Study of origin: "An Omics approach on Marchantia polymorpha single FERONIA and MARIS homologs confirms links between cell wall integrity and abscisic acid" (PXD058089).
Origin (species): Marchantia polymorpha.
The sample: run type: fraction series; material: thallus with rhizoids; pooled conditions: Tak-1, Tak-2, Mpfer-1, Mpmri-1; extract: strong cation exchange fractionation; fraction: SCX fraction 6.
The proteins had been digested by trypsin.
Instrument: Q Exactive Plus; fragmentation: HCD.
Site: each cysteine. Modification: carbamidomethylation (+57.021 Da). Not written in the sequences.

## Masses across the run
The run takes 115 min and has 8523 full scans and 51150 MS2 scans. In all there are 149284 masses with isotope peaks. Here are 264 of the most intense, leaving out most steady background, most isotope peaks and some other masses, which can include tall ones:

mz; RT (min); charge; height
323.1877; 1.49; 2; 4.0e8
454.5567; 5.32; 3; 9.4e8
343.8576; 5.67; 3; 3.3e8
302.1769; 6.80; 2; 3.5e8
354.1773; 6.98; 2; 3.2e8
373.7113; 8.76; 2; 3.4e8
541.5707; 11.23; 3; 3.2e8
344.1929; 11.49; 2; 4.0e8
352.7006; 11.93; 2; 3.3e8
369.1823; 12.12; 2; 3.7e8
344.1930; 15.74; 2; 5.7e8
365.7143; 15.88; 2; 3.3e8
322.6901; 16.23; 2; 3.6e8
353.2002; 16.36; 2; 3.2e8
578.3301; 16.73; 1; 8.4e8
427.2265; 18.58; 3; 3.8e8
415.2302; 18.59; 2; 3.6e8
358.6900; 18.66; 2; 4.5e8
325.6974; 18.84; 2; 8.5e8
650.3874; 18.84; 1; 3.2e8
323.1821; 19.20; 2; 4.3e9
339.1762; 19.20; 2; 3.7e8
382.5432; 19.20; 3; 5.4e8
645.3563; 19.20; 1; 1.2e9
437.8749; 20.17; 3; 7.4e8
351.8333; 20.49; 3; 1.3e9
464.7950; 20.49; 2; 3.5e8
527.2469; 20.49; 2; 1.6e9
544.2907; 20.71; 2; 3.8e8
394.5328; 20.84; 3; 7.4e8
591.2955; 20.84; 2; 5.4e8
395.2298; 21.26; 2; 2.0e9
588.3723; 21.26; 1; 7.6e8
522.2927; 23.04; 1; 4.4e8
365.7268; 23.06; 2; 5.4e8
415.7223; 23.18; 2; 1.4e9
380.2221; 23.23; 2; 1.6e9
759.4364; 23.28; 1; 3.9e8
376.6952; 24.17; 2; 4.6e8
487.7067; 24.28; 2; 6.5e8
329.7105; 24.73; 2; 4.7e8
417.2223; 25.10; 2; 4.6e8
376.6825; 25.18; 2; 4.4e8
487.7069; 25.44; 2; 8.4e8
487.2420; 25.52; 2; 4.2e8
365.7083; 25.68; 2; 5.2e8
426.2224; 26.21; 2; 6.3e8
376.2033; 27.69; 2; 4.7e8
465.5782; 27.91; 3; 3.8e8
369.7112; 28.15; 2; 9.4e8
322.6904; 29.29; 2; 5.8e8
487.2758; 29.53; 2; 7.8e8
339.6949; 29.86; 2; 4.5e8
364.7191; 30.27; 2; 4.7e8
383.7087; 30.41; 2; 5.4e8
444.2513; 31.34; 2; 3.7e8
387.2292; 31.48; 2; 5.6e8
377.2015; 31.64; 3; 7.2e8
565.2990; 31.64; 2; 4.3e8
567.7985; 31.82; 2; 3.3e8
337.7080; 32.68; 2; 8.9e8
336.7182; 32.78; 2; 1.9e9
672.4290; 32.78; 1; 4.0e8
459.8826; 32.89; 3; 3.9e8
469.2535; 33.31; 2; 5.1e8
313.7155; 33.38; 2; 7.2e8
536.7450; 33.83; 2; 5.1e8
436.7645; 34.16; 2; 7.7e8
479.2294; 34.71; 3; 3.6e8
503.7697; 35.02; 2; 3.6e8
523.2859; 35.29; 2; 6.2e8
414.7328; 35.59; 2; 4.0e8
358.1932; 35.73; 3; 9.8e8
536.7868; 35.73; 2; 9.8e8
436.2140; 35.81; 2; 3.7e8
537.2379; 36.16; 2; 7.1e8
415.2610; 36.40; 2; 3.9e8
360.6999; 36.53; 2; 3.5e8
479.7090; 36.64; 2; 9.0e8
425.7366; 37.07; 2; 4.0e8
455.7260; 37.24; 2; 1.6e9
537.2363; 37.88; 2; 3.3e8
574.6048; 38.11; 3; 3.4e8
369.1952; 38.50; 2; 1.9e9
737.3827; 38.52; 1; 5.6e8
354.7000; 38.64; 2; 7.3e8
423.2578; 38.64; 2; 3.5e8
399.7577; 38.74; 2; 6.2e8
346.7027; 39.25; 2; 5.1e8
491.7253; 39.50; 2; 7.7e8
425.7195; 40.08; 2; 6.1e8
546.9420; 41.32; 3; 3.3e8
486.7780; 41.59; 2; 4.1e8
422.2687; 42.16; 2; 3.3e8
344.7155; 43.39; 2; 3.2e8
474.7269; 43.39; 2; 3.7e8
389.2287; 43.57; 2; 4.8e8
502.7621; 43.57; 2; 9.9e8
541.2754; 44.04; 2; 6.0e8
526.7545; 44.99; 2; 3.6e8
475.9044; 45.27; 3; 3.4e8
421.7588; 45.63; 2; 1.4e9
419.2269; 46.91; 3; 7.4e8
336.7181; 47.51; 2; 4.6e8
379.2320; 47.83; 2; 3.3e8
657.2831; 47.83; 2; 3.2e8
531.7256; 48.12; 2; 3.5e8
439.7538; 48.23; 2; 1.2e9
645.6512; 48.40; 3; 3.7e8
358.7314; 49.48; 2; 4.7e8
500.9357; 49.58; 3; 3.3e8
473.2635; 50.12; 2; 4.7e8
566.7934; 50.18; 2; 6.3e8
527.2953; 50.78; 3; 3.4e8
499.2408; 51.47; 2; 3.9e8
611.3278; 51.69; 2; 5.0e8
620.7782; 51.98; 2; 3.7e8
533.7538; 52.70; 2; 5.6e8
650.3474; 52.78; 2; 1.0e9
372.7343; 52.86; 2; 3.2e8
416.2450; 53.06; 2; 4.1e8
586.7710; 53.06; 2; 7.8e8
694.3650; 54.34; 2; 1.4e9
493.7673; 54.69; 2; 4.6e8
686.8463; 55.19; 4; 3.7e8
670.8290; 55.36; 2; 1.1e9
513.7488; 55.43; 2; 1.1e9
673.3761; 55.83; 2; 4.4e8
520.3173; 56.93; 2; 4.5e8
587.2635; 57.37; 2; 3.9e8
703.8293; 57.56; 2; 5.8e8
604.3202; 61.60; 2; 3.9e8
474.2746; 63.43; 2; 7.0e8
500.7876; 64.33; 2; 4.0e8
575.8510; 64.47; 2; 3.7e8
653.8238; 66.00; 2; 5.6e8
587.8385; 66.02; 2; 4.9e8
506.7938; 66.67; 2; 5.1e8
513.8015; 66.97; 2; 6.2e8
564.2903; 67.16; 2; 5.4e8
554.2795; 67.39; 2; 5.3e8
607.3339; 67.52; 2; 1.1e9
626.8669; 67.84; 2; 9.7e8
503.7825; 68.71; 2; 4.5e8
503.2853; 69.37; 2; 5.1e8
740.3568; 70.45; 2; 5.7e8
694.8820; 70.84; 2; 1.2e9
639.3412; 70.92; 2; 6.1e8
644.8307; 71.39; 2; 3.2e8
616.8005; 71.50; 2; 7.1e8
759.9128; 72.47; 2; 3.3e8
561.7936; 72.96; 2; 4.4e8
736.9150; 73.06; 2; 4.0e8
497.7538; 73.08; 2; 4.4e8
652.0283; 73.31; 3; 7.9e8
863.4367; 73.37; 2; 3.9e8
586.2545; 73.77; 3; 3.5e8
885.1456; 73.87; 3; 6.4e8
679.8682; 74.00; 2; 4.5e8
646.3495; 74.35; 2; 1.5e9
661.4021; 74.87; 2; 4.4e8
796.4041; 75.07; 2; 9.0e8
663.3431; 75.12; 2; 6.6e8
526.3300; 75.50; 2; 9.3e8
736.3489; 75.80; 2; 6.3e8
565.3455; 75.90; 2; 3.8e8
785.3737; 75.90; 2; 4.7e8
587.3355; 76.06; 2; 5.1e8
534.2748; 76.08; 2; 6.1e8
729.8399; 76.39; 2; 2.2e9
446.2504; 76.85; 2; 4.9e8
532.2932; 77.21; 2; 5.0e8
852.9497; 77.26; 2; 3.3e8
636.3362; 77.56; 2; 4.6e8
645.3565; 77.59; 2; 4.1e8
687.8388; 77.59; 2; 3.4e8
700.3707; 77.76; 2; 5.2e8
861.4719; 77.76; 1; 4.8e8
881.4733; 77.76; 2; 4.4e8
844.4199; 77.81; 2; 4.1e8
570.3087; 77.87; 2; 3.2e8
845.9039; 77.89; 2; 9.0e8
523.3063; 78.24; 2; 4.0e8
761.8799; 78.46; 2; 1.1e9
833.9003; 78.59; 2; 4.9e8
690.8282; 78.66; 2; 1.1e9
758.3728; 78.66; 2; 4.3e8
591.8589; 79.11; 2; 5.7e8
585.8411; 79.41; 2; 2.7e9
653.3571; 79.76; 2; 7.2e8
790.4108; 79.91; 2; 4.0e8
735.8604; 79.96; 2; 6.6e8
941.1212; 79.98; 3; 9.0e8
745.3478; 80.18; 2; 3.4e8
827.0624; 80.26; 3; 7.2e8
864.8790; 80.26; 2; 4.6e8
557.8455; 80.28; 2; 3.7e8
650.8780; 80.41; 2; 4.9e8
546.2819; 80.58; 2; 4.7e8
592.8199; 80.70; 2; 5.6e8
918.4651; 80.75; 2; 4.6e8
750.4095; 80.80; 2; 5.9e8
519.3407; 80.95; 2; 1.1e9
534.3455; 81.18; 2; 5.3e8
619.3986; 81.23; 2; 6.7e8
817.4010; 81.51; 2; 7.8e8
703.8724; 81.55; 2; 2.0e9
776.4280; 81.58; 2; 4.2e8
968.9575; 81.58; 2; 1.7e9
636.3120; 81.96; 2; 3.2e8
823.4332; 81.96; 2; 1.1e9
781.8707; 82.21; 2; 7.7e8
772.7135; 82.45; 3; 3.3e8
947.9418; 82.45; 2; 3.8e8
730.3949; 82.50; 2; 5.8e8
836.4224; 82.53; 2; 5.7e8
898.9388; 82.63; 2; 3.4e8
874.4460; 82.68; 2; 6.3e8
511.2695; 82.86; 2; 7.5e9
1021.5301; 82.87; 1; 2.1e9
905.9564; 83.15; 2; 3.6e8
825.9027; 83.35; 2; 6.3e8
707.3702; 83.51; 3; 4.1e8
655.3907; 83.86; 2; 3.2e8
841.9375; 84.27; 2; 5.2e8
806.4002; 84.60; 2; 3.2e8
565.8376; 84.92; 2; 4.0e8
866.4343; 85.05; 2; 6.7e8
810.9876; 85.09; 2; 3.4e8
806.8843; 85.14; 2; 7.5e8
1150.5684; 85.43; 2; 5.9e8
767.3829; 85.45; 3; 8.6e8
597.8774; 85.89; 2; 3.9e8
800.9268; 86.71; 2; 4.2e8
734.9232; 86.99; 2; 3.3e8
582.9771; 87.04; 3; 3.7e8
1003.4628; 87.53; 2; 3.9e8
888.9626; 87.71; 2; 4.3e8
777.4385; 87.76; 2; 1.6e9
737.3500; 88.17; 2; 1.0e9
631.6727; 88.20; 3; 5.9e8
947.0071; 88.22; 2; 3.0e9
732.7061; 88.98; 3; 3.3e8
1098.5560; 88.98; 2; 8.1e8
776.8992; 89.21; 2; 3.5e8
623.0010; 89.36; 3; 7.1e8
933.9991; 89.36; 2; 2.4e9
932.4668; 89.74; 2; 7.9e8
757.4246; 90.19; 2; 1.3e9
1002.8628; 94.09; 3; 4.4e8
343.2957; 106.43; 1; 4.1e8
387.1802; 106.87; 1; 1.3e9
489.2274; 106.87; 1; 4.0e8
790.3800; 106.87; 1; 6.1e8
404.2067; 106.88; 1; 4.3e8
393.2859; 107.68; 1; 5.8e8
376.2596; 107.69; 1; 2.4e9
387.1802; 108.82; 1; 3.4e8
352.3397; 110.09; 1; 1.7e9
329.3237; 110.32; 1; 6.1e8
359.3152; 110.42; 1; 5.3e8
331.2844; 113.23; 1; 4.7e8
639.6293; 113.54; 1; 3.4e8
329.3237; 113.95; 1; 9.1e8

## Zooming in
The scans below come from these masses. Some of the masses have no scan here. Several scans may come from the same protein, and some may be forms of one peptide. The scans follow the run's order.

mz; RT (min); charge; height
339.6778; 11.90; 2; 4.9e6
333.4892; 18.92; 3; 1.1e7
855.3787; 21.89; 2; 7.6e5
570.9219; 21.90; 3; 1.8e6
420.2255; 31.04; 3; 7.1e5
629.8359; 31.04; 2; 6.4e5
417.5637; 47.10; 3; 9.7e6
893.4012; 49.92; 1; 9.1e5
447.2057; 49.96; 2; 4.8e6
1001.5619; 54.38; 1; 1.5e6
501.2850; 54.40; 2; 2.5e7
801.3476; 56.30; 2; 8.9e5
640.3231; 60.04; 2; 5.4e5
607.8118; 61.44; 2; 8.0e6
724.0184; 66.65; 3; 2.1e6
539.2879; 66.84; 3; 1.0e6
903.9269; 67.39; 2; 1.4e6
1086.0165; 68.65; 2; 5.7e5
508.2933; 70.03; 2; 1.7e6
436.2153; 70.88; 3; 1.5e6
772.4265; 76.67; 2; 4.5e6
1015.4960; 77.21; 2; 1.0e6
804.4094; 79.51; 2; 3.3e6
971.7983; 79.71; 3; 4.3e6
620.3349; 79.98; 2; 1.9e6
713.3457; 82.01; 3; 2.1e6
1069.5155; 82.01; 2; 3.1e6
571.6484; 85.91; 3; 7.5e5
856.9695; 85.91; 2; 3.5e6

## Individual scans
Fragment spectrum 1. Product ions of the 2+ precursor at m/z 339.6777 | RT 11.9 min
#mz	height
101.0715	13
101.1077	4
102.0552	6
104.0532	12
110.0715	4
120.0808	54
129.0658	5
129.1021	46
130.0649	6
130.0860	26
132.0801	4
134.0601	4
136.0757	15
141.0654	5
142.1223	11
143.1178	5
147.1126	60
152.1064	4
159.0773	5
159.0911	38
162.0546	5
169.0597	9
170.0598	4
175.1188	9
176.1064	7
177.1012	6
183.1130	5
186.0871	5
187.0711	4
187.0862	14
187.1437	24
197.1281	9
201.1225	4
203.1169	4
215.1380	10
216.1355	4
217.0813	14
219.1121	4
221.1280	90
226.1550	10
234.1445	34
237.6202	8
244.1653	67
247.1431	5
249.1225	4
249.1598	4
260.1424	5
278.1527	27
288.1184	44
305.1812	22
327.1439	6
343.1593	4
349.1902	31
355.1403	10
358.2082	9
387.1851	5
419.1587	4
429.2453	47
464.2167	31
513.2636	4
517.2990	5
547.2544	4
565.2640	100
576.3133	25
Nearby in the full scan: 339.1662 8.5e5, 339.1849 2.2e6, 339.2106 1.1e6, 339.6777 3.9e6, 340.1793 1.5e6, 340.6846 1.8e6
Assigned peaks: no assignments
Matches: none found

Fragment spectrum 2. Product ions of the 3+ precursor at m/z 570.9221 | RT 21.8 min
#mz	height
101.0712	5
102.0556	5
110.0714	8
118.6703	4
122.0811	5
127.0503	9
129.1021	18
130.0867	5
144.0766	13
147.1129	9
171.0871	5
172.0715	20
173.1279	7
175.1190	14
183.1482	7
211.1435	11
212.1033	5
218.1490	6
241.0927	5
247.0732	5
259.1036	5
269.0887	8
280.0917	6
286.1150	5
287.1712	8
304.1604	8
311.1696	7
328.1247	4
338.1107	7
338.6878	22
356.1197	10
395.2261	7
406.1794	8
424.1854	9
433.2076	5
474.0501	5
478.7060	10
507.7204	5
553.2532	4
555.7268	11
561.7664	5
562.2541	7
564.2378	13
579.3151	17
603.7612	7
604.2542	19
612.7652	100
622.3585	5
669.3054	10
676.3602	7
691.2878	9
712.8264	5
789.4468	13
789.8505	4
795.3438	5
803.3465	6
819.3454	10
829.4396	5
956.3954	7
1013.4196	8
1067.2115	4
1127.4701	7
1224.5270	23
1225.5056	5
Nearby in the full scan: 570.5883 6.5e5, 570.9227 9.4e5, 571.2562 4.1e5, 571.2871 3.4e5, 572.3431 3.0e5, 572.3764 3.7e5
Assigned peaks: 612.7652 = y10++; 1224.5270 = y10; 172.0715 = b2; 604.2542 = y10-NH3++; 175.1190 = y1; 564.2378 = y9++; 144.0766 = a2; 211.1435 = int. LP; 555.7268 = y9-NH3++; 478.7060 = y7++; 669.3054 = y11++; 356.1197 = b4-NH3; 819.3454 = y6; 691.2878 = y5; 1013.4196 = y8; 269.0887 = b3-NH3; 110.0714 = immonium H; 304.1604 = y2; 183.1482 = int. LP-CO; 956.3954 = y7; 603.7612 = y10-H2O++; 1127.4701 = y9; 562.2541 = y4; 101.0712 = immonium Q; 212.1033 = int. PN; 433.2076 = y3; 712.8264 = y12++; 241.0927 = int. GNS-H2O; 286.1150 = b3; 102.0556 = immonium E; 259.1036 = int. GNS; 789.8505 = y14-NH3++
Matches:
1. NGNSLPNGHQEEEER at M+1 (0.99)

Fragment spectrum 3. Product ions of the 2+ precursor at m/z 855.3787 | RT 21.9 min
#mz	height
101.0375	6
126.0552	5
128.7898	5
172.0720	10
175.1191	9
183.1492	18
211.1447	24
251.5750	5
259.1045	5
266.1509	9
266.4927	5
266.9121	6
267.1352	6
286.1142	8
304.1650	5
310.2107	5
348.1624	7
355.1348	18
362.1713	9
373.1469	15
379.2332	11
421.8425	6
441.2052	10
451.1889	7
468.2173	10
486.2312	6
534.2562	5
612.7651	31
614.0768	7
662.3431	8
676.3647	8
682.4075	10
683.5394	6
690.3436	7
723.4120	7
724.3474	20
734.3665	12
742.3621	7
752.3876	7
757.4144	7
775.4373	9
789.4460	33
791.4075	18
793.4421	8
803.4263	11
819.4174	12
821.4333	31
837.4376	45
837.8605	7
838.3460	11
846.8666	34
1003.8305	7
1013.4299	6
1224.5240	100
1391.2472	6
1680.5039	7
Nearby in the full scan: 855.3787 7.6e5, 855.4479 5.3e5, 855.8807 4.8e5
Assigned peaks: 1224.5240 = y10; 846.8666 = p-NH3++; 612.7651 = y10++; 355.1348 = b4-H2O; 373.1469 = b4; 468.2173 = b5-H2O; 172.0720 = b2; 175.1191 = y1; 286.1142 = b3; 486.2312 = b5; 1013.4299 = y8; 259.1045 = int. GNS; 304.1650 = y2
Matches:
1. NGNSLPNGHQEEEER (0.99)

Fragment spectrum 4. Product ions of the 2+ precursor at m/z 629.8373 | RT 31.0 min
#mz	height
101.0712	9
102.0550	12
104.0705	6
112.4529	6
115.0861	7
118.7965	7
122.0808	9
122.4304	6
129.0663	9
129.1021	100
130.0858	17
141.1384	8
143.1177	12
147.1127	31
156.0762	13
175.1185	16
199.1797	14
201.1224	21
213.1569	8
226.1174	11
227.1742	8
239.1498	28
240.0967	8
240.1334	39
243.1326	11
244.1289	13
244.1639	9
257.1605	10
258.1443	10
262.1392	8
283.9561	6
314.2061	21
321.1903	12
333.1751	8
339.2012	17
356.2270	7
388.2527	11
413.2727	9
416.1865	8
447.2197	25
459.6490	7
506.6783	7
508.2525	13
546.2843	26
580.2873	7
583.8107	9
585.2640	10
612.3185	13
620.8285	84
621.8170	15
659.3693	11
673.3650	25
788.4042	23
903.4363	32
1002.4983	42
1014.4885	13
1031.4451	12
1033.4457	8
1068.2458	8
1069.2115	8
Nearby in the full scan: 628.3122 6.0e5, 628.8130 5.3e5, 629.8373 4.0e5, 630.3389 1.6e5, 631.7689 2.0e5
Assigned peaks: 129.1021 = y1-H2O; 620.8285 = p-H2O++; 1002.4983 = y9; 240.1334 = b2-NH3; 903.4363 = y8; 147.1127 = y1; 239.1498 = b2-H2O; 546.2843 = y5; 447.2197 = y4; 788.4042 = y7; 130.0858 = y1-NH3; 339.2012 = b3-NH3; 244.1289 = y2-H2O; 321.1903 = y6-H2O++; 102.0550 = immonium E; 659.3693 = y6; 243.1326 = int. EI; 257.1605 = b2; 101.0712 = a1; 213.1569 = int. IV; 262.1392 = y2; 333.1751 = y3; 356.2270 = b3
Matches:
1. QKVDEIVNADK (0.99)

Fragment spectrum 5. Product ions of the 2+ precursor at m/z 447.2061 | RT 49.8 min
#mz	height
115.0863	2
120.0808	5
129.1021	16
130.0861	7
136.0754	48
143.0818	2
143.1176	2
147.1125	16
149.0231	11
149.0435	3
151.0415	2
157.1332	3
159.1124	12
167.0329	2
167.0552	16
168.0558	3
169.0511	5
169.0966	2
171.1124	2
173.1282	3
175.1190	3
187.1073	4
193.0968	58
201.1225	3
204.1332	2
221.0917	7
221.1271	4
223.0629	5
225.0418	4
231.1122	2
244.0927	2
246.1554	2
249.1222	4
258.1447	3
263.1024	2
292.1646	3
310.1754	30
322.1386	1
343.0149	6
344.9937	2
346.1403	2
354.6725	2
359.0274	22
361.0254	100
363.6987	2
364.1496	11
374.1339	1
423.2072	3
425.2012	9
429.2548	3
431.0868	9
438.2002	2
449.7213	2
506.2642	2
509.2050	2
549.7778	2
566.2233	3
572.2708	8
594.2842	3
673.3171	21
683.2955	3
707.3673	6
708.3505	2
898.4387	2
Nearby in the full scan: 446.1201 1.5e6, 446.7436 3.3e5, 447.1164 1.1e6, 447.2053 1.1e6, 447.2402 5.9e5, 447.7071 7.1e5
Assigned peaks: 193.0968 = a2; 136.0754 = immonium Y; 310.1754 = y2; 673.3171 = y5; 129.1021 = y1-H2O; 147.1125 = y1; 364.1496 = int. TFD; 425.2012 = y3; 572.2708 = y4; 221.0917 = b2; 130.0861 = y1-NH3; 120.0808 = immonium F; 221.1271 = int. TF-CO; 249.1222 = int. TF; 566.2233 = b5-H2O; 292.1646 = y2-H2O; 438.2002 = p-H2O++; 346.1403 = int. TFD-H2O; 231.1122 = int. TF-H2O; 263.1024 = int. FD; 322.1386 = b3
Matches:
1. GYTFDYK (0.99)

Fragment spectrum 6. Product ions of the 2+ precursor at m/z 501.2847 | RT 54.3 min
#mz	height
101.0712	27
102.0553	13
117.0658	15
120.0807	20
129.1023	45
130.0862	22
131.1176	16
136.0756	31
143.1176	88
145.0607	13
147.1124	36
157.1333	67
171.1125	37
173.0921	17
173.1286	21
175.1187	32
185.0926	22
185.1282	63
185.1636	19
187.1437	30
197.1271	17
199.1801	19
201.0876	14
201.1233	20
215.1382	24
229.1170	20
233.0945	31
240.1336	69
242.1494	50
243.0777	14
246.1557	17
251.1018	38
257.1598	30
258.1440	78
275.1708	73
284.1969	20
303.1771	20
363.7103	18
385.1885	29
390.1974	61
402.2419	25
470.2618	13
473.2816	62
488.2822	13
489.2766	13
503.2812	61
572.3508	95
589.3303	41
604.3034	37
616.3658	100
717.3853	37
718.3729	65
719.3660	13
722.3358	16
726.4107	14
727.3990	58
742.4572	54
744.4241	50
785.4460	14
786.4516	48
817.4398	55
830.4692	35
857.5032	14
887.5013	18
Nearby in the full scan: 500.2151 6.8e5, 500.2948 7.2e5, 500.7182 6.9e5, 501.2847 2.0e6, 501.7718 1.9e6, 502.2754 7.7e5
Assigned peaks: 616.3658 = y5; 258.1440 = b3; 275.1708 = y2; 240.1336 = b3-H2O; 390.1974 = y3; 503.2812 = y4; 727.3990 = b7; 744.4241 = y6; 129.1023 = y1-H2O; 147.1124 = y1; 257.1598 = y2-H2O; 101.0712 = immonium Q; 130.0862 = y1-NH3; 363.7103 = y6-H2O++; 117.0658 = a2; 857.5032 = y7; 726.4107 = y6-H2O; 145.0607 = b2; 470.2618 = int. QLLD
Matches:
1. GSLQLLDQK (0.99)

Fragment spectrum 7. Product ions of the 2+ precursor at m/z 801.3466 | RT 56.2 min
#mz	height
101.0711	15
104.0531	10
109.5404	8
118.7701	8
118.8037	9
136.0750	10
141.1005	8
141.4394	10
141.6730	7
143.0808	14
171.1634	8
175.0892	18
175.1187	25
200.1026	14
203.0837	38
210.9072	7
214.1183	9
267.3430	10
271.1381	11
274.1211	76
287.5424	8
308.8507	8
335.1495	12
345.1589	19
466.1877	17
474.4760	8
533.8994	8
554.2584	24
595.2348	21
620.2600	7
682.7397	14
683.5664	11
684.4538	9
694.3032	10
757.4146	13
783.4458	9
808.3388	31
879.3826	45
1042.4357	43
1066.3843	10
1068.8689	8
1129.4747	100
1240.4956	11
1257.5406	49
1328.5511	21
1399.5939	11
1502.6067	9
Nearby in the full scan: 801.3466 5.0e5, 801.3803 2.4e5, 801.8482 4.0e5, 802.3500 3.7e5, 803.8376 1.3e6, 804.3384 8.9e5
Assigned peaks: 1129.4747 = y9; 274.1211 = b3; 1257.5406 = y10; 879.3826 = y7; 1042.4357 = y8; 203.0837 = b2; 808.3388 = y6; 175.1187 = y1; 595.2348 = y4; 1328.5511 = y11; 345.1589 = b4; 175.0892 = a2; 466.1877 = y3; 101.0711 = immonium Q; 143.0808 = int. AA; 200.1026 = int. AQ; 335.1495 = y2; 271.1381 = int. AAQ; 1240.4956 = y10-NH3; 1399.5939 = y12; 694.3032 = y5; 136.0750 = immonium Y; 104.0531 = immonium M; 214.1183 = int. NV; 620.2600 = y10-H2O++
Matches:
1. MAAAQSYANVEMCR (0.99)

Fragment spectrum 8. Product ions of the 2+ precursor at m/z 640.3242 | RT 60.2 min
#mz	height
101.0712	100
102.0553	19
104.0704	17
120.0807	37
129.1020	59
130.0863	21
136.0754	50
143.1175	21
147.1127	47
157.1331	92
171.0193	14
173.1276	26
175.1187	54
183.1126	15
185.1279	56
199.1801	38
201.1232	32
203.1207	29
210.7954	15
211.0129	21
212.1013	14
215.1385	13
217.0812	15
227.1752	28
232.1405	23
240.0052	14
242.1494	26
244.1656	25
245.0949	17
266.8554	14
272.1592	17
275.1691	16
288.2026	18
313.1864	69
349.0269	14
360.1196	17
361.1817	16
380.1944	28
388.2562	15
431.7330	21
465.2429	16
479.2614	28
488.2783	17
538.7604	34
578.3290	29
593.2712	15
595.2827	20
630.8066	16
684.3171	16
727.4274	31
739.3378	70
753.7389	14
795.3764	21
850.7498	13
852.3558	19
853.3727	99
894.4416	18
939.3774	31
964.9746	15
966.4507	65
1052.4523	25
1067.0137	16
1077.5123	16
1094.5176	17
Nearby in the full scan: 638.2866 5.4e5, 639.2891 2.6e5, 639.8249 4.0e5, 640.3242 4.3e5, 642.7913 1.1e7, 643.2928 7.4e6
Assigned peaks: 101.0712 = immonium Q; 853.3727 = y8; 157.1331 = a2; 739.3378 = y7; 313.1864 = b3; 185.1279 = b2; 175.1187 = y1; 120.0807 = immonium F; 538.7604 = y10-H2O++; 232.1405 = y2; 595.2827 = y5; 102.0553 = immonium E; 1094.5176 = y10; 361.1817 = y3
Matches:
1. ALQLNGSSFEGR at M+1 (0.99)

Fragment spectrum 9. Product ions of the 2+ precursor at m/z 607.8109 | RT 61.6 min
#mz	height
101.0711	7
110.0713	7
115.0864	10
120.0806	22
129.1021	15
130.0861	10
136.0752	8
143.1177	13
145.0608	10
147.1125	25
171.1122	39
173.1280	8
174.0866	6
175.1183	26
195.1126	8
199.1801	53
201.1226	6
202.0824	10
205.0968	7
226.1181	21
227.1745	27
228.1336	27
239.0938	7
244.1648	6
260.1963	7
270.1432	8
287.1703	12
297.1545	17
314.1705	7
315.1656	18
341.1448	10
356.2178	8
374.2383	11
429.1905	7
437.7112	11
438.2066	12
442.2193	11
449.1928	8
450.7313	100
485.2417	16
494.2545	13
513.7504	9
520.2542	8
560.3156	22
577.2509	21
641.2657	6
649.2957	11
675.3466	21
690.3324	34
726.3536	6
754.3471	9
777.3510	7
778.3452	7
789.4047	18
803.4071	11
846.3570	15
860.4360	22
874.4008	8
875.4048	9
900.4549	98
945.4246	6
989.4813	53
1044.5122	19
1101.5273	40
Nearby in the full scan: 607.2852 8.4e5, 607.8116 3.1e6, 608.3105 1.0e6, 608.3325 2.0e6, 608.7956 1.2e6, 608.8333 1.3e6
Assigned peaks: 450.7313 = y7++; 900.4549 = y7; 1101.5273 = y10; 171.1122 = b2; 228.1336 = b3; 147.1125 = y1; 560.3156 = y4; 226.1181 = int. PQ; 675.3466 = y5; 1044.5122 = y9; 315.1656 = b4; 297.1545 = b4-H2O; 485.2417 = y8-H2O++; 129.1021 = y1-H2O; 143.1177 = a2; 287.1703 = a4; 803.4071 = y6; 374.2383 = y3; 442.2193 = y7-NH3++; 145.0608 = int. GS; 341.1448 = int. PQD; 130.0861 = y1-NH3; 202.0824 = int. GGS; 513.7504 = y9-H2O++; 754.3471 = int. PQDWNI; 101.0711 = immonium Q; 260.1963 = y2; 641.2657 = int. PQDWN
Matches:
1. LGGSPQDWNIK (0.99)
Likely also present: LIEAVLQNCR (2+, m/z 608.33): 175.1183 = y1; 227.1745 = b2; 356.2178 = b3; 449.1928 = y3; 577.2509 = y4; 690.3324 = y5; 789.4047 = y6; 860.4360 = y7; 989.4813 = y8

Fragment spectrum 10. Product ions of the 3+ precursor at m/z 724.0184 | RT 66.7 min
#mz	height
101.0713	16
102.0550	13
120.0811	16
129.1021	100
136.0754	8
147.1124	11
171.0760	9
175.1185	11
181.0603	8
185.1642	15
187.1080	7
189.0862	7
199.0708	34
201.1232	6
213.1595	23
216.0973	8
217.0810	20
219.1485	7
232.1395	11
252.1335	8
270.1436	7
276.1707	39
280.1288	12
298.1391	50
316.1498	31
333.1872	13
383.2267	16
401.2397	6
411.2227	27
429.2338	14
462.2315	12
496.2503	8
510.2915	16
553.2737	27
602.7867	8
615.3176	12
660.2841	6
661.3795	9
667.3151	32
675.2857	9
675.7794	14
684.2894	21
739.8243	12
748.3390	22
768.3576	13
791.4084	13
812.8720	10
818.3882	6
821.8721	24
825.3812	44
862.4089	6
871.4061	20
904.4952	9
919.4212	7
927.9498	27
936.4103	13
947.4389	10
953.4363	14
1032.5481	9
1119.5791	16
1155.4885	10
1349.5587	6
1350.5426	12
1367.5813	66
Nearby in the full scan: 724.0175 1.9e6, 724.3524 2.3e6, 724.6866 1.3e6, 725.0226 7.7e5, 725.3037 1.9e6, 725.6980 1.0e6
Assigned peaks: 1367.5813 = y13; 298.1391 = b3-H2O; 825.3812 = y8; 276.1707 = int. FK; 199.0708 = b2-H2O; 667.3151 = y6; 316.1498 = b3; 927.9498 = y17++; 411.2227 = b4-H2O; 553.2737 = y5; 821.8721 = y15++; 213.1595 = int. VL; 748.3390 = y14++; 684.2894 = y13++; 217.0810 = b2; 871.4061 = y16++; 120.0811 = immonium F; 101.0713 = immonium Q; 510.2915 = b5-H2O; 185.1642 = int. VL-CO; 953.4363 = y9; 675.7794 = y13-NH3++; 429.2338 = b4; 768.3576 = y7; 936.4103 = y9-NH3; 102.0550 = a1; 333.1872 = y3; 1350.5426 = y13-NH3; 739.8243 = y14-NH3++; 175.1185 = y1; 232.1395 = y2; 1155.4885 = y11; 812.8720 = y15-H2O++; 675.2857 = y13-H2O++; 136.0754 = immonium Y; 216.0973 = int. TN; 496.2503 = y4; 187.1080 = int. SV; 189.0862 = a2; 919.4212 = b17++; 401.2397 = a4; 862.4089 = y16-H2O++; 1349.5587 = y13-H2O
Matches:
1. ESVLVFKPDSDQGTNGYTGR (0.99)
Likely also present: ISQSQLAELTTEK (2+, m/z 724.39): 147.1124 = y1; 201.1232 = b2; 791.4084 = y7; 904.4952 = y8; 1032.5481 = y9; 1119.5791 = y10

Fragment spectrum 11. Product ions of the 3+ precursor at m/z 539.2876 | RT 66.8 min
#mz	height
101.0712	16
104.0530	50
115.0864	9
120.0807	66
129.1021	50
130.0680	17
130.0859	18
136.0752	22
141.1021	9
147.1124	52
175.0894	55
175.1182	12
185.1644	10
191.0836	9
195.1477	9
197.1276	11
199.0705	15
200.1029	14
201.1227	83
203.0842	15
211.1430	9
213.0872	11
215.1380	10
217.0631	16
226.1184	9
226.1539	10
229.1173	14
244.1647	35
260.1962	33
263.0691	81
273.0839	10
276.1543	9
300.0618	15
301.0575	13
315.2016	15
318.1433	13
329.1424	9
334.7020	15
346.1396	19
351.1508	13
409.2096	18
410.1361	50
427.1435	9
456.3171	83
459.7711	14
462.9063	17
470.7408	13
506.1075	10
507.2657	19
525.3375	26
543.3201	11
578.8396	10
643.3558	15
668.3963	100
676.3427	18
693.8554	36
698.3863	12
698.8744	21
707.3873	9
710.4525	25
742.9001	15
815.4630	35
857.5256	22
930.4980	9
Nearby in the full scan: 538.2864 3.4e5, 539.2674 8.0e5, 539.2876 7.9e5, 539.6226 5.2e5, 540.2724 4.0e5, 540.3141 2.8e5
Assigned peaks: 120.0807 = immonium F; 175.0894 = a2; 147.1124 = y1; 104.0530 = immonium M; 129.1021 = y1-H2O; 244.1647 = y2; 525.3375 = y5; 710.4525 = y7; 857.5256 = y8; 698.8744 = y13-NH3++; 130.0859 = y1-NH3; 101.0712 = immonium Q; 643.3558 = y12++; 203.0842 = b2; 315.2016 = y3; 742.9001 = y14++; 698.3863 = y13-H2O++; 543.3201 = y10++; 578.8396 = y11++; 226.1539 = y2-H2O; 707.3873 = y13++; 329.1424 = int. AQE
Matches:
1. MAQEADIFGKPIAPK (0.99)
Likely also present: M[+15.9949]DFPDPVIK (2+, m/z 539.27): 260.1962 = y2; 263.0691 = b2; 410.1361 = b3; 456.3171 = y4; 668.3963 = y6; 815.4630 = y7

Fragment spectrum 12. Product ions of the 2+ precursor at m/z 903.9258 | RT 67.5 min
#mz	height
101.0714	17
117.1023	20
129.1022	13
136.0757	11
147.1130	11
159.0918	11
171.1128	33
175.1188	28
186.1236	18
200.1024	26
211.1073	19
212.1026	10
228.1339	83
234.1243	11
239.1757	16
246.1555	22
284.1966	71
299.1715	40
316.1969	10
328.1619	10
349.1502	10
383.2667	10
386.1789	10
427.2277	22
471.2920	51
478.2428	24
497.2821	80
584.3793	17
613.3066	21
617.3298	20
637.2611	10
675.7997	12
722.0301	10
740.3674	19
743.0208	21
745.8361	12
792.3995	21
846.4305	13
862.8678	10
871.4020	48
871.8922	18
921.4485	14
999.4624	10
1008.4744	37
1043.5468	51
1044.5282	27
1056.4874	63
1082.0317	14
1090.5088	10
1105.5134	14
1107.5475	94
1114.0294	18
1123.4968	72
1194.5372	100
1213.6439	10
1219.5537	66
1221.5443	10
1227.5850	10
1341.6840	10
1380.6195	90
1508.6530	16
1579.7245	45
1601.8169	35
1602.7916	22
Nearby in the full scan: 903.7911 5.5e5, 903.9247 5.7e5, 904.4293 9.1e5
Assigned peaks: 1194.5372 = y11; 1380.6195 = y12; 228.1339 = b2; 1123.4968 = y10; 1579.7245 = y14; 299.1715 = b3; 1008.4744 = y9; 175.1188 = y1; 478.2428 = y4; 427.2277 = b4; 246.1555 = y2; 613.3066 = b5; 792.3995 = y7; 211.1073 = b2-NH3; 101.0714 = immonium Q; 921.4485 = y8; 745.8361 = y13-H2O++; 159.0918 = immonium W; 328.1619 = int. QAQ; 386.1789 = int. AQW
Matches:
1. VQAQWADSESNITMAR (0.99)

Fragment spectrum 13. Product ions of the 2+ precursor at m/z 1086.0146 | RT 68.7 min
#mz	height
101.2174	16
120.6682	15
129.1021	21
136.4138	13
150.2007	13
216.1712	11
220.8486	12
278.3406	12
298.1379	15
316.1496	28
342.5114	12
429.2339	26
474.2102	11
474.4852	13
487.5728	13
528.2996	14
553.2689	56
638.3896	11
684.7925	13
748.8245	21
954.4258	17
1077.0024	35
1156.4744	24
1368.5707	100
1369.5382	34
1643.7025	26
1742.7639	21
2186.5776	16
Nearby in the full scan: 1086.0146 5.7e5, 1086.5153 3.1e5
Against scan 10, the neutral mass is about 0.98 Da heavier. Recurring here: scan 10's b3, b4 and y5. Shifted by that mass, divided by the ion's charge: that scan's y9 to 954.4258, y11 to 1156.4744, y13 to 1368.5707, y13++ to 684.7925, y14++ to 748.8245.
Assigned peaks: 1368.5707 = y13; 553.2689 = y5; 1077.0024 = p-H2O++; 316.1496 = b3; 1643.7025 = y15; 429.2339 = b4; 1156.4744 = y11; 748.8245 = y14++; 1742.7639 = y16; 954.4258 = y9; 298.1379 = b3-H2O; 528.2996 = b5; 684.7925 = y13++
Matches:
1. ESVLVFKPDSDQGTN[+0.9840]GYTGR (0.90)

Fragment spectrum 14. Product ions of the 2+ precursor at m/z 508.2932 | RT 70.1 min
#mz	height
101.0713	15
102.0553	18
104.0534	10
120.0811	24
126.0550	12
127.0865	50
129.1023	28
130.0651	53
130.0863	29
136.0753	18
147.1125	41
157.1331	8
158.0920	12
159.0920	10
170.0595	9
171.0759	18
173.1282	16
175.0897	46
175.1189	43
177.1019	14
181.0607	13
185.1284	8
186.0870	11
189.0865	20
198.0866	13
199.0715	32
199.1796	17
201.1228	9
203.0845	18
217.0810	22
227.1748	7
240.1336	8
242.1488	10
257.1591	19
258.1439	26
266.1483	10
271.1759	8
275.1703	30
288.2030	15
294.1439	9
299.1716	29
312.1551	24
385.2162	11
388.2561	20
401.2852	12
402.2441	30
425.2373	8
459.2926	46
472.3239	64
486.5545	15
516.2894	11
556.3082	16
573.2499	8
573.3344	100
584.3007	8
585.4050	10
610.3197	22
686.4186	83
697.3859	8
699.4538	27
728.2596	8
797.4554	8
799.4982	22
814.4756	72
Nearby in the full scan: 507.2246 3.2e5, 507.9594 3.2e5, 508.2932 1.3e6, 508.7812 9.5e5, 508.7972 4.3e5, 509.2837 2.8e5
Assigned peaks: 573.3344 = y5; 686.4186 = y6; 459.2926 = y4; 147.1125 = y1; 199.0715 = b2-H2O; 275.1703 = y2; 130.0863 = y1-NH3; 299.1716 = int. LNA; 129.1023 = y1-H2O; 258.1439 = y2-NH3; 312.1551 = b3-H2O; 610.3197 = b6-H2O; 217.0810 = b2; 799.4982 = y7; 388.2561 = y3; 189.0865 = a2; 257.1591 = y2-H2O; 102.0553 = a1; 556.3082 = y5-NH3; 101.0713 = immonium Q; 425.2373 = b4-H2O
Matches:
1. ESLLNALQK (0.99)
Likely also present: AMDNIAILR (2+, m/z 508.78): 175.1189 = y1; 203.0845 = b2; 288.2030 = y2; 401.2852 = y3; 472.3239 = y4; 585.4050 = y5; 699.4538 = y6; 814.4756 = y7

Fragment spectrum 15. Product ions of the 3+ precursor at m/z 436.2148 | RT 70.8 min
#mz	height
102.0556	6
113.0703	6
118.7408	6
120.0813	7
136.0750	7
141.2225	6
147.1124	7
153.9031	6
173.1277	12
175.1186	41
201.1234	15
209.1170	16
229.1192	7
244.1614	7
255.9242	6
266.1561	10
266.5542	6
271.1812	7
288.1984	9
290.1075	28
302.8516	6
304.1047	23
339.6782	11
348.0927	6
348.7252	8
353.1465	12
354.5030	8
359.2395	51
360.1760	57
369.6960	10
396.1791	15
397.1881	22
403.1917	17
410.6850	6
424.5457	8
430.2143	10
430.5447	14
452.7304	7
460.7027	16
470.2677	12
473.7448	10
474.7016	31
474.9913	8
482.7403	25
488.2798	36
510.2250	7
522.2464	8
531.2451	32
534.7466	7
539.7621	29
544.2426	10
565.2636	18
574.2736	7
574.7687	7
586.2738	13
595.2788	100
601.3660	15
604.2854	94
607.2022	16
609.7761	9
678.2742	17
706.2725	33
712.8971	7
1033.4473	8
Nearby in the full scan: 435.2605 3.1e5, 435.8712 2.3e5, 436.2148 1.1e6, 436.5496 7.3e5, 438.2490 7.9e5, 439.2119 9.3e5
Assigned peaks: 359.2395 = y3; 175.1186 = y1; 488.2798 = y4; 706.2725 = b6; 474.7016 = b8++; 678.2742 = a6; 601.3660 = y5; 430.5447 = p-NH3+++; 470.2677 = y4-H2O; 430.2143 = p-H2O+++; 288.1984 = y2; 510.2250 = b9++; 102.0556 = immonium E
Matches:
1. [+42.0106]-M[+15.9949]ADDKSLEAIR (0.65)

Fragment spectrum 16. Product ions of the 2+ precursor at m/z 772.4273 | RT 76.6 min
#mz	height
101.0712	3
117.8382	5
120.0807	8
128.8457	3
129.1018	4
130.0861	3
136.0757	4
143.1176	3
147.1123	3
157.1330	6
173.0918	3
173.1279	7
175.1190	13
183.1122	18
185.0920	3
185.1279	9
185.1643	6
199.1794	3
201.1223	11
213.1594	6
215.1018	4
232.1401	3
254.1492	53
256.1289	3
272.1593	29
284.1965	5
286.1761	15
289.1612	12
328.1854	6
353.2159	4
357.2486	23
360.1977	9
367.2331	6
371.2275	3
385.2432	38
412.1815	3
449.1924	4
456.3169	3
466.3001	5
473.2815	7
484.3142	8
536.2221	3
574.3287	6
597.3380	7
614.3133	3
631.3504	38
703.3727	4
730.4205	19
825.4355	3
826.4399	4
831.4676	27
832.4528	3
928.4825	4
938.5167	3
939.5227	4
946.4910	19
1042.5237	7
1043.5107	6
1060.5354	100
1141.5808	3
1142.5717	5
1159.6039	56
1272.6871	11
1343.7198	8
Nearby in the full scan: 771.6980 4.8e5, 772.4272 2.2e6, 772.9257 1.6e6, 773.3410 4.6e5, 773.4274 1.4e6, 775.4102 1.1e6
Assigned peaks: 1060.5354 = y11; 1159.6039 = y12; 254.1492 = b3-H2O; 631.3504 = y7; 385.2432 = b4; 272.1593 = b3; 831.4676 = y9; 357.2486 = a4; 946.4910 = y10; 730.4205 = y8; 183.1122 = b2-H2O; 286.1761 = int. TAL; 175.1190 = y1; 289.1612 = y3; 1272.6871 = y13; 201.1223 = b2; 360.1977 = y4; 185.1279 = int. AL; 484.3142 = b5; 1343.7198 = y14; 473.2815 = y5; 173.1279 = a2; 1042.5237 = y11-H2O; 1043.5107 = y11-NH3; 185.1643 = int. LV-CO; 367.2331 = b4-H2O; 157.1330 = int. AL-CO; 213.1594 = int. LV; 574.3287 = y6; 1142.5717 = y12-NH3; 284.1965 = int. ALV; 466.3001 = b5-H2O; 928.4825 = y10-H2O; 232.1401 = y2; 173.0918 = int. TA; 456.3169 = a5; 371.2275 = int. VGTL
Matches:
1. VTALVNDTVGTLAGGR (0.99)

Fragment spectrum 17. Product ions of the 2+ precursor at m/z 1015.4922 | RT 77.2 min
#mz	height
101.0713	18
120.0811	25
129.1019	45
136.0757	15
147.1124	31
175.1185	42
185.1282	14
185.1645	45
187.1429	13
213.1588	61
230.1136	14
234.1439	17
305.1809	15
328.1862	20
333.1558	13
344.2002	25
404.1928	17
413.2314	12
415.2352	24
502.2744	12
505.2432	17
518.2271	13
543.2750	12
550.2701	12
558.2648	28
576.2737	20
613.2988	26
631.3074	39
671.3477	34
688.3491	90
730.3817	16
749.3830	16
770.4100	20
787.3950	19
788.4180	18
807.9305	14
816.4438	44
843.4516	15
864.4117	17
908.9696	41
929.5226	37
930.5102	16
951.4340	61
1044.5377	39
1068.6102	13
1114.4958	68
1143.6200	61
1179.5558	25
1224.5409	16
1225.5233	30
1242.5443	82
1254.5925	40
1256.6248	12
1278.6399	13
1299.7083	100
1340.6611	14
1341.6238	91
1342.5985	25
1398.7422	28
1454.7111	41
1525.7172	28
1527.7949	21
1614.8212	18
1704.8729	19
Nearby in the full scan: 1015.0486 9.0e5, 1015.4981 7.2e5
Assigned peaks: 1341.6238 = y13; 1242.5443 = y12; 1114.4958 = y11; 951.4340 = y10; 129.1019 = y1-H2O; 1454.7111 = y14; 671.3477 = b7-H2O; 147.1124 = y1; 1225.5233 = y12-NH3; 558.2648 = b6-H2O; 120.0811 = immonium F; 770.4100 = b8-H2O; 576.2737 = b6; 788.4180 = b8; 101.0713 = immonium Q; 864.4117 = y9; 505.2432 = b5; 404.1928 = int. AGFQ; 1224.5409 = y12-H2O; 749.3830 = y8; 136.0757 = immonium Y; 305.1809 = y3; 230.1136 = b3; 333.1558 = int. GFQ
Matches:
1. TAGFQALVQYSDSNTAASAK (0.99)
Likely also present: VIMASEVGVVDIKPEEVSK (2+, m/z 1015.05): 213.1588 = b2; 234.1439 = y2; 344.2002 = b3; 415.2352 = b4; 631.3074 = b6; 688.3491 = y6; 730.3817 = b7; 787.3950 = b8; 816.4438 = y7; 929.5226 = y8; 1143.6200 = y10; 1299.7083 = y12

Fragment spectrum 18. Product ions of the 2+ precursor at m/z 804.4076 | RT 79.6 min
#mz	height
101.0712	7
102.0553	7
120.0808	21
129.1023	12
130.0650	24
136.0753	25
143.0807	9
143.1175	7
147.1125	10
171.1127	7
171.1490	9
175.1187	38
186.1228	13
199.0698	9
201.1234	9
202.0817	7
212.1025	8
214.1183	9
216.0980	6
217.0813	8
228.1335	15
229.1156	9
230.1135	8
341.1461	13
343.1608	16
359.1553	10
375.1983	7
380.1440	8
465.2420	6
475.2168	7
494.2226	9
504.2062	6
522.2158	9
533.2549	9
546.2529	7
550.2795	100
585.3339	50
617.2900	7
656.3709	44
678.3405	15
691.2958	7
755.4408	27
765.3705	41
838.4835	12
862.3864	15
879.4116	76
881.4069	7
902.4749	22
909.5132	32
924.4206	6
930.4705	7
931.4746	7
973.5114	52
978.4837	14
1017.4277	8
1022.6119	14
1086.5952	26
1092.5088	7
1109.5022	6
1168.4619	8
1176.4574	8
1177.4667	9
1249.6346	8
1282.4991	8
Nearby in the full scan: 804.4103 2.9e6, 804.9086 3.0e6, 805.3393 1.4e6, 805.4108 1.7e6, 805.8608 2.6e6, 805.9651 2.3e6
Assigned peaks: 973.5114 = y9; 585.3339 = y5; 656.3709 = y6; 175.1187 = y1; 909.5132 = y9-CH4SO; 755.4408 = y7; 1086.5952 = y10; 136.0753 = immonium Y; 902.4749 = y8; 341.1461 = b4-H2O; 359.1553 = b4; 494.2226 = a5; 143.0807 = b2; 522.2158 = b5; 380.1440 = int. SEY; 212.1025 = b3-H2O; 230.1135 = b3; 102.0553 = immonium E; 617.2900 = b6-H2O; 375.1983 = y3; 504.2062 = b5-H2O
Matches:
1. AASEYLAM[+15.9949]VAPLAER (0.99)

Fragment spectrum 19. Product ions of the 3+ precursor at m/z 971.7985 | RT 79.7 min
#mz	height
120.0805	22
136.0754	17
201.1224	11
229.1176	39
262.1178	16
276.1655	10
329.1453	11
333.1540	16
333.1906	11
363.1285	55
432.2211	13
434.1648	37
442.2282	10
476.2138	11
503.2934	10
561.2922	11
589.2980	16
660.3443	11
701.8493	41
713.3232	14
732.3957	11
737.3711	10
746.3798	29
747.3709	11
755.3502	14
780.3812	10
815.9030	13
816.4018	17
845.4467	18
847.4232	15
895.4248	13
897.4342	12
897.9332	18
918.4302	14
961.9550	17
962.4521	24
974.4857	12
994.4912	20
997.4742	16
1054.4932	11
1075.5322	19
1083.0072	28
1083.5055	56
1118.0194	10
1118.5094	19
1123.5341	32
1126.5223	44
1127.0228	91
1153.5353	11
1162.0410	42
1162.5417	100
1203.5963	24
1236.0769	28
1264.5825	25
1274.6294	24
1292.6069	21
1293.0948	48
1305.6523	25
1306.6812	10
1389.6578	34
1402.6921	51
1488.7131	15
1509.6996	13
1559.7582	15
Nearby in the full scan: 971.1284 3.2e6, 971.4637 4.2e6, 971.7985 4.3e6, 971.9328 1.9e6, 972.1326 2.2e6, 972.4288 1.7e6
Assigned peaks: 1162.5417 = y24++ isotope; 1127.0228 = y23++ isotope; 1083.5055 = y22++ isotope; 1126.5223 = y23++; 1162.0410 = y24++; 229.1176 = b2; 1389.6578 = y14; 746.3798 = y7; 1083.0072 = y22++; 962.4521 = y19++ isotope; 1203.5963 = y12; 1274.6294 = y13; 120.0805 = immonium F; 1292.6069 = y27++; 1118.5094 = b12; 1075.5322 = y10; 897.9332 = y18++ isotope; 845.4467 = y8; 136.0754 = immonium Y; 816.4018 = y17++ isotope; 961.9550 = y19++; 333.1540 = int. GGFA; 997.4742 = y20++; 262.1178 = int. GGF; 589.2980 = b6; 1559.7582 = y16; 1488.7131 = y15; 918.4302 = b10; 432.2211 = y4; 815.9030 = y17++; 897.4342 = y18++; 974.4857 = y9; 201.1224 = a2; 1153.5353 = y24-NH3++; 329.1453 = int. DVGG; 747.3709 = b8; 1054.4932 = y21++; 1118.0194 = y23-NH3++; 442.2282 = b5; 780.3812 = y16++
Matches:
1. LDVGGFASGNAEYAAVDAGATEVGKENGNK at M+2 (0.99)

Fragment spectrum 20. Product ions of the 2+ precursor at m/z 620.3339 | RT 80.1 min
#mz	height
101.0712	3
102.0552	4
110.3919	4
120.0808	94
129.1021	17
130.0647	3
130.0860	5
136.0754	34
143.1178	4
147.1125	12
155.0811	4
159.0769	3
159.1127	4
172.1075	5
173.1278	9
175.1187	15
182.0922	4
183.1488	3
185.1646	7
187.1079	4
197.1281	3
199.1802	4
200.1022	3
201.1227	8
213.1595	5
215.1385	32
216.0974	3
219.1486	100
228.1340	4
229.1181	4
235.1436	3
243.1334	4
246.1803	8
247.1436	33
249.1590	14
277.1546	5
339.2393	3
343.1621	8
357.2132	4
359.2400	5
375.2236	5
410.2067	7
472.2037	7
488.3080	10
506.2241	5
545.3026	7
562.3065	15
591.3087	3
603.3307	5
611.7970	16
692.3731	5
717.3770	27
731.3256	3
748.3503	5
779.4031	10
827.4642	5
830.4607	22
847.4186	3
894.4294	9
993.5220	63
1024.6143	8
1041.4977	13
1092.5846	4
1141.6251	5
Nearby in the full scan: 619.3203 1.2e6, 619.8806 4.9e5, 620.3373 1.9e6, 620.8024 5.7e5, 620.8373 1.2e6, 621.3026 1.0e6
Assigned peaks: 219.1486 = a2; 120.0808 = immonium F; 993.5220 = y8; 136.0754 = immonium Y; 247.1436 = b2; 215.1385 = int. LE-CO; 717.3770 = y6; 830.4607 = y7; 129.1021 = y1-H2O; 249.1590 = int. YL-CO; 147.1125 = y1; 488.3080 = y4; 201.1227 = int. DL-CO; 246.1803 = y2; 343.1621 = int. LND; 472.2037 = int. NDLE; 410.2067 = b3; 130.0860 = y1-NH3; 277.1546 = int. YL; 603.3307 = y5; 375.2236 = y3; 506.2241 = int. YLND; 102.0552 = immonium E; 243.1334 = int. LE; 228.1340 = int. LN; 357.2132 = y3-H2O; 229.1181 = int. DL; 1092.5846 = y9
Matches:
1. FVYLNDLEVK (0.99)

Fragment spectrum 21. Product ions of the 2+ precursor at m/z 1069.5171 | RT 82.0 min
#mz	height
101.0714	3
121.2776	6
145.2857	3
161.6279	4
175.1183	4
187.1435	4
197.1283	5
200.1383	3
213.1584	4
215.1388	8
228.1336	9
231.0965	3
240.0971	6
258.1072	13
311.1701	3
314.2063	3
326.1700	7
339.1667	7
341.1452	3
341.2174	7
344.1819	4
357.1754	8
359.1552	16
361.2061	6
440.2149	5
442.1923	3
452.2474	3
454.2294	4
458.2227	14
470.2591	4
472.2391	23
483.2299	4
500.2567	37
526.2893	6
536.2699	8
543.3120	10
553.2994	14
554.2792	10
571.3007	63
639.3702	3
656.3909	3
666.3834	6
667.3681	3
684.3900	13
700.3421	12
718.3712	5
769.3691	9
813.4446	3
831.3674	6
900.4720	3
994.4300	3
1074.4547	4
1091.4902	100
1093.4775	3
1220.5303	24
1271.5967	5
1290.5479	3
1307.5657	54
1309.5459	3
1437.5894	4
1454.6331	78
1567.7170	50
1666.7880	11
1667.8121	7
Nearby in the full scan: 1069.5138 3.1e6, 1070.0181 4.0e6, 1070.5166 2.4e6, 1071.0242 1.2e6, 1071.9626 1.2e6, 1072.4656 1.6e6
Assigned peaks: 1091.4902 = y9; 1454.6331 = y12; 571.3007 = b5; 1307.5657 = y11; 1567.7170 = b13; 500.2567 = y4; 1220.5303 = y10; 472.2391 = b4; 359.1552 = int. TEQ; 553.2994 = b5-H2O; 458.2227 = int. TEQV; 258.1072 = int. EQ; 684.3900 = b6; 700.3421 = y6; 1666.7880 = y14; 554.2792 = b5-NH3; 543.3120 = a5; 228.1336 = int. QV; 357.1754 = int. EQV; 215.1388 = b2; 339.1667 = int. EQV-H2O; 326.1700 = b3-H2O; 341.2174 = int. QVI; 666.3834 = b6-H2O; 831.3674 = y7; 240.0971 = int. EQ-H2O; 197.1283 = b2-H2O; 175.1183 = y1; 1437.5894 = y12-NH3; 1074.4547 = y9-NH3; 187.1435 = a2; 470.2591 = int. EQVI; 213.1584 = int. VI; 344.1819 = b3; 483.2299 = y4-NH3; 454.2294 = b4-H2O; 994.4300 = y8; 200.1383 = int. QV-CO; 656.3909 = a6; 813.4446 = b7-H2O; 900.4720 = b8-H2O; 231.0965 = int. TE; 341.1452 = int. TEQ-H2O; 1290.5479 = y11-NH3; 101.0714 = immonium Q; 667.3681 = b6-NH3
Matches:
1. LTEQVIFSEPYMEAPNNR (0.99)

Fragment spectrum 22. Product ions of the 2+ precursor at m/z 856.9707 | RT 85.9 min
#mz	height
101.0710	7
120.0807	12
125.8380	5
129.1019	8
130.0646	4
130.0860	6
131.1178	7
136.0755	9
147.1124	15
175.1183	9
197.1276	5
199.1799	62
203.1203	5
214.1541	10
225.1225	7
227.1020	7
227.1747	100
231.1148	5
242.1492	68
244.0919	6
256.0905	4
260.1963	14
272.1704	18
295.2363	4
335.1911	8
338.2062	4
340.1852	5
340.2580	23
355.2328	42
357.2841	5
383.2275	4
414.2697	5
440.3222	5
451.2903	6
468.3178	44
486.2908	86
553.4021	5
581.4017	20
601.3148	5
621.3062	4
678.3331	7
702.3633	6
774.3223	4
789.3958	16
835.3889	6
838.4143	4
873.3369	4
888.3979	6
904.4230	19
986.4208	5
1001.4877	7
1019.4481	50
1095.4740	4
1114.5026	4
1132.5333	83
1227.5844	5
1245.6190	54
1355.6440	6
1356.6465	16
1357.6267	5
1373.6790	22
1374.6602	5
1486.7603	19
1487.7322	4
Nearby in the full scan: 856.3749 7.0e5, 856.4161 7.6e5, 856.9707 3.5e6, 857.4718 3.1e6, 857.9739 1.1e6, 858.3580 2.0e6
Assigned peaks: 227.1747 = b2; 486.2908 = y4; 1132.5333 = y10; 242.1492 = int. IQ; 199.1799 = a2; 1245.6190 = y11; 1019.4481 = y9; 468.3178 = b4; 355.2328 = int. IIQ; 340.2580 = b3; 1373.6790 = y12; 581.4017 = b5; 904.4230 = y8; 1486.7603 = y13; 1356.6465 = y12-NH3; 789.3958 = y7; 147.1124 = y1; 260.1963 = y2; 214.1541 = int. IQ-CO; 129.1019 = y1-H2O; 678.3331 = y12-H2O++; 227.1020 = int. PE; 101.0710 = immonium Q; 451.2903 = b4-NH3; 130.0860 = y1-NH3; 702.3633 = y6; 440.3222 = a4; 340.1852 = int. PEI; 553.4021 = a5; 601.3148 = y5
Matches:
1. IIIQILDDSTDPEIK (0.99)

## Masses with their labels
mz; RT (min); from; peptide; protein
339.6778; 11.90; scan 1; unknown; -
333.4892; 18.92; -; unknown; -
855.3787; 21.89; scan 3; NGNSLPNGHQEEEER; Methylthioribose-1-phosphate isomerase (A0A176WKY4)
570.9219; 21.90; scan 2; NGNSLPNGHQEEEER at M+1; Methylthioribose-1-phosphate isomerase (A0A176WKY4)
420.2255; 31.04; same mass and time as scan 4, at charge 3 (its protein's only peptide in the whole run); QKVDEIVNADK; Peroxidase (A0A176W710) (rests on one peptide)
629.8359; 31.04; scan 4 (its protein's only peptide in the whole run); QKVDEIVNADK; Peroxidase (A0A176W710) (rests on one peptide)
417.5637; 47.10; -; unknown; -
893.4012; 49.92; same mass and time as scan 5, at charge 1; GYTFDYK; Dirigent protein (A0A176W8F6)
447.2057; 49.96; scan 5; GYTFDYK; Dirigent protein (A0A176W8F6)
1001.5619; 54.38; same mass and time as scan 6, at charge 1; GSLQLLDQK; Methylthioribose-1-phosphate isomerase (A0A176WKY4)
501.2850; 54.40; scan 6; GSLQLLDQK; Methylthioribose-1-phosphate isomerase (A0A176WKY4)
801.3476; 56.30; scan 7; MAAAQSYANVEMCR; Methylthioribose-1-phosphate isomerase (A0A176WKY4)
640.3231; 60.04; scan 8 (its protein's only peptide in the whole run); ALQLNGSSFEGR at M+1; RRM domain-containing protein (A0AAF6BJH8) (rests on one peptide)
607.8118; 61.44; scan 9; LGGSPQDWNIK; Methylthioribose-1-phosphate isomerase (A0A176WKY4)
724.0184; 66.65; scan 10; ESVLVFKPDSDQGTNGYTGR; Dirigent protein (A0A176W8F6)
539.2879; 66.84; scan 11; MAQEADIFGKPIAPK; Phosphotransferase (A0A176WNM4)
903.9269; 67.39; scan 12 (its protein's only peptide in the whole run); VQAQWADSESNITMAR; J domain-containing protein (A0A176WR65) (rests on one peptide)
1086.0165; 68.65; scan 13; ESVLVFKPDSDQGTN[+0.9840]GYTGR; Dirigent protein (A0A176W8F6)
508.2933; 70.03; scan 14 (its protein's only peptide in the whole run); ESLLNALQK; RRM domain-containing protein (A0AAF6BJH8) (rests on one peptide)
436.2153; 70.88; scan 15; [+42.0106]-M[+15.9949]ADDKSLEAIR (uncertain); Methylthioribose-1-phosphate isomerase (A0A176WKY4), if the peptide is right
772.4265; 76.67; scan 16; VTALVNDTVGTLAGGR; Phosphotransferase (A0A176WNM4)
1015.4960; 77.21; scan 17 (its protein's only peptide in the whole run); TAGFQALVQYSDSNTAASAK; a variant or close relative of RRM domain-containing protein (A0AAF6BXY9) (rests on one peptide)
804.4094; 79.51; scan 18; AASEYLAM[+15.9949]VAPLAER; Methylthioribose-1-phosphate isomerase (A0A176WKY4)
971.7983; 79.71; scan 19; LDVGGFASGNAEYAAVDAGATEVGKENGNK at M+2; Methylthioribose-1-phosphate isomerase (A0A176WKY4)
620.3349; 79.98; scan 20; FVYLNDLEVK; glucomannan 4-beta-mannosyltransferase (A0AAF6AT82)
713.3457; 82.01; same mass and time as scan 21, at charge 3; LTEQVIFSEPYMEAPNNR; Methylthioribose-1-phosphate isomerase (A0A176WKY4)
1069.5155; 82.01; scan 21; LTEQVIFSEPYMEAPNNR; Methylthioribose-1-phosphate isomerase (A0A176WKY4)
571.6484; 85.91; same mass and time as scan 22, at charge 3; IIIQILDDSTDPEIK; glucomannan 4-beta-mannosyltransferase (A0AAF6AT82)
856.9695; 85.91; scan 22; IIIQILDDSTDPEIK; glucomannan 4-beta-mannosyltransferase (A0AAF6AT82)

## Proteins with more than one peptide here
- Scans 2, 3, 6, 7, 9, 18, 19 and 21: 7 peptides of Methylthioribose-1-phosphate isomerase (AXG93_1913s1270, A0A176WKY4). These scans cover residues 15-23, 359-403, 413-438 and 564-595 of its 902 residues. Scan 15 may belong here too.
- Scans 5, 10 and 13: 2 peptides of Dirigent protein (AXG93_4831s1500, A0A176W8F6). These scans cover residues 51-77 of its 188 residues.
- Scans 8 and 14: 2 peptides of RRM domain-containing protein (Mp_5g17900, A0AAF6BJH8). These scans cover residues 1741-1749 and 1971-1982 of its 2143 residues.
- Scans 11 and 16: 2 peptides of Phosphotransferase (AXG93_3559s1140, A0A176WNM4). These scans cover residues 302-317 and 412-426 of its 591 residues.
- Scans 20 and 22: 2 peptides of glucomannan 4-beta-mannosyltransferase (Mp_1g22770, A0AAF6AT82). These scans cover residues 128-142 and 302-311 of its 541 residues.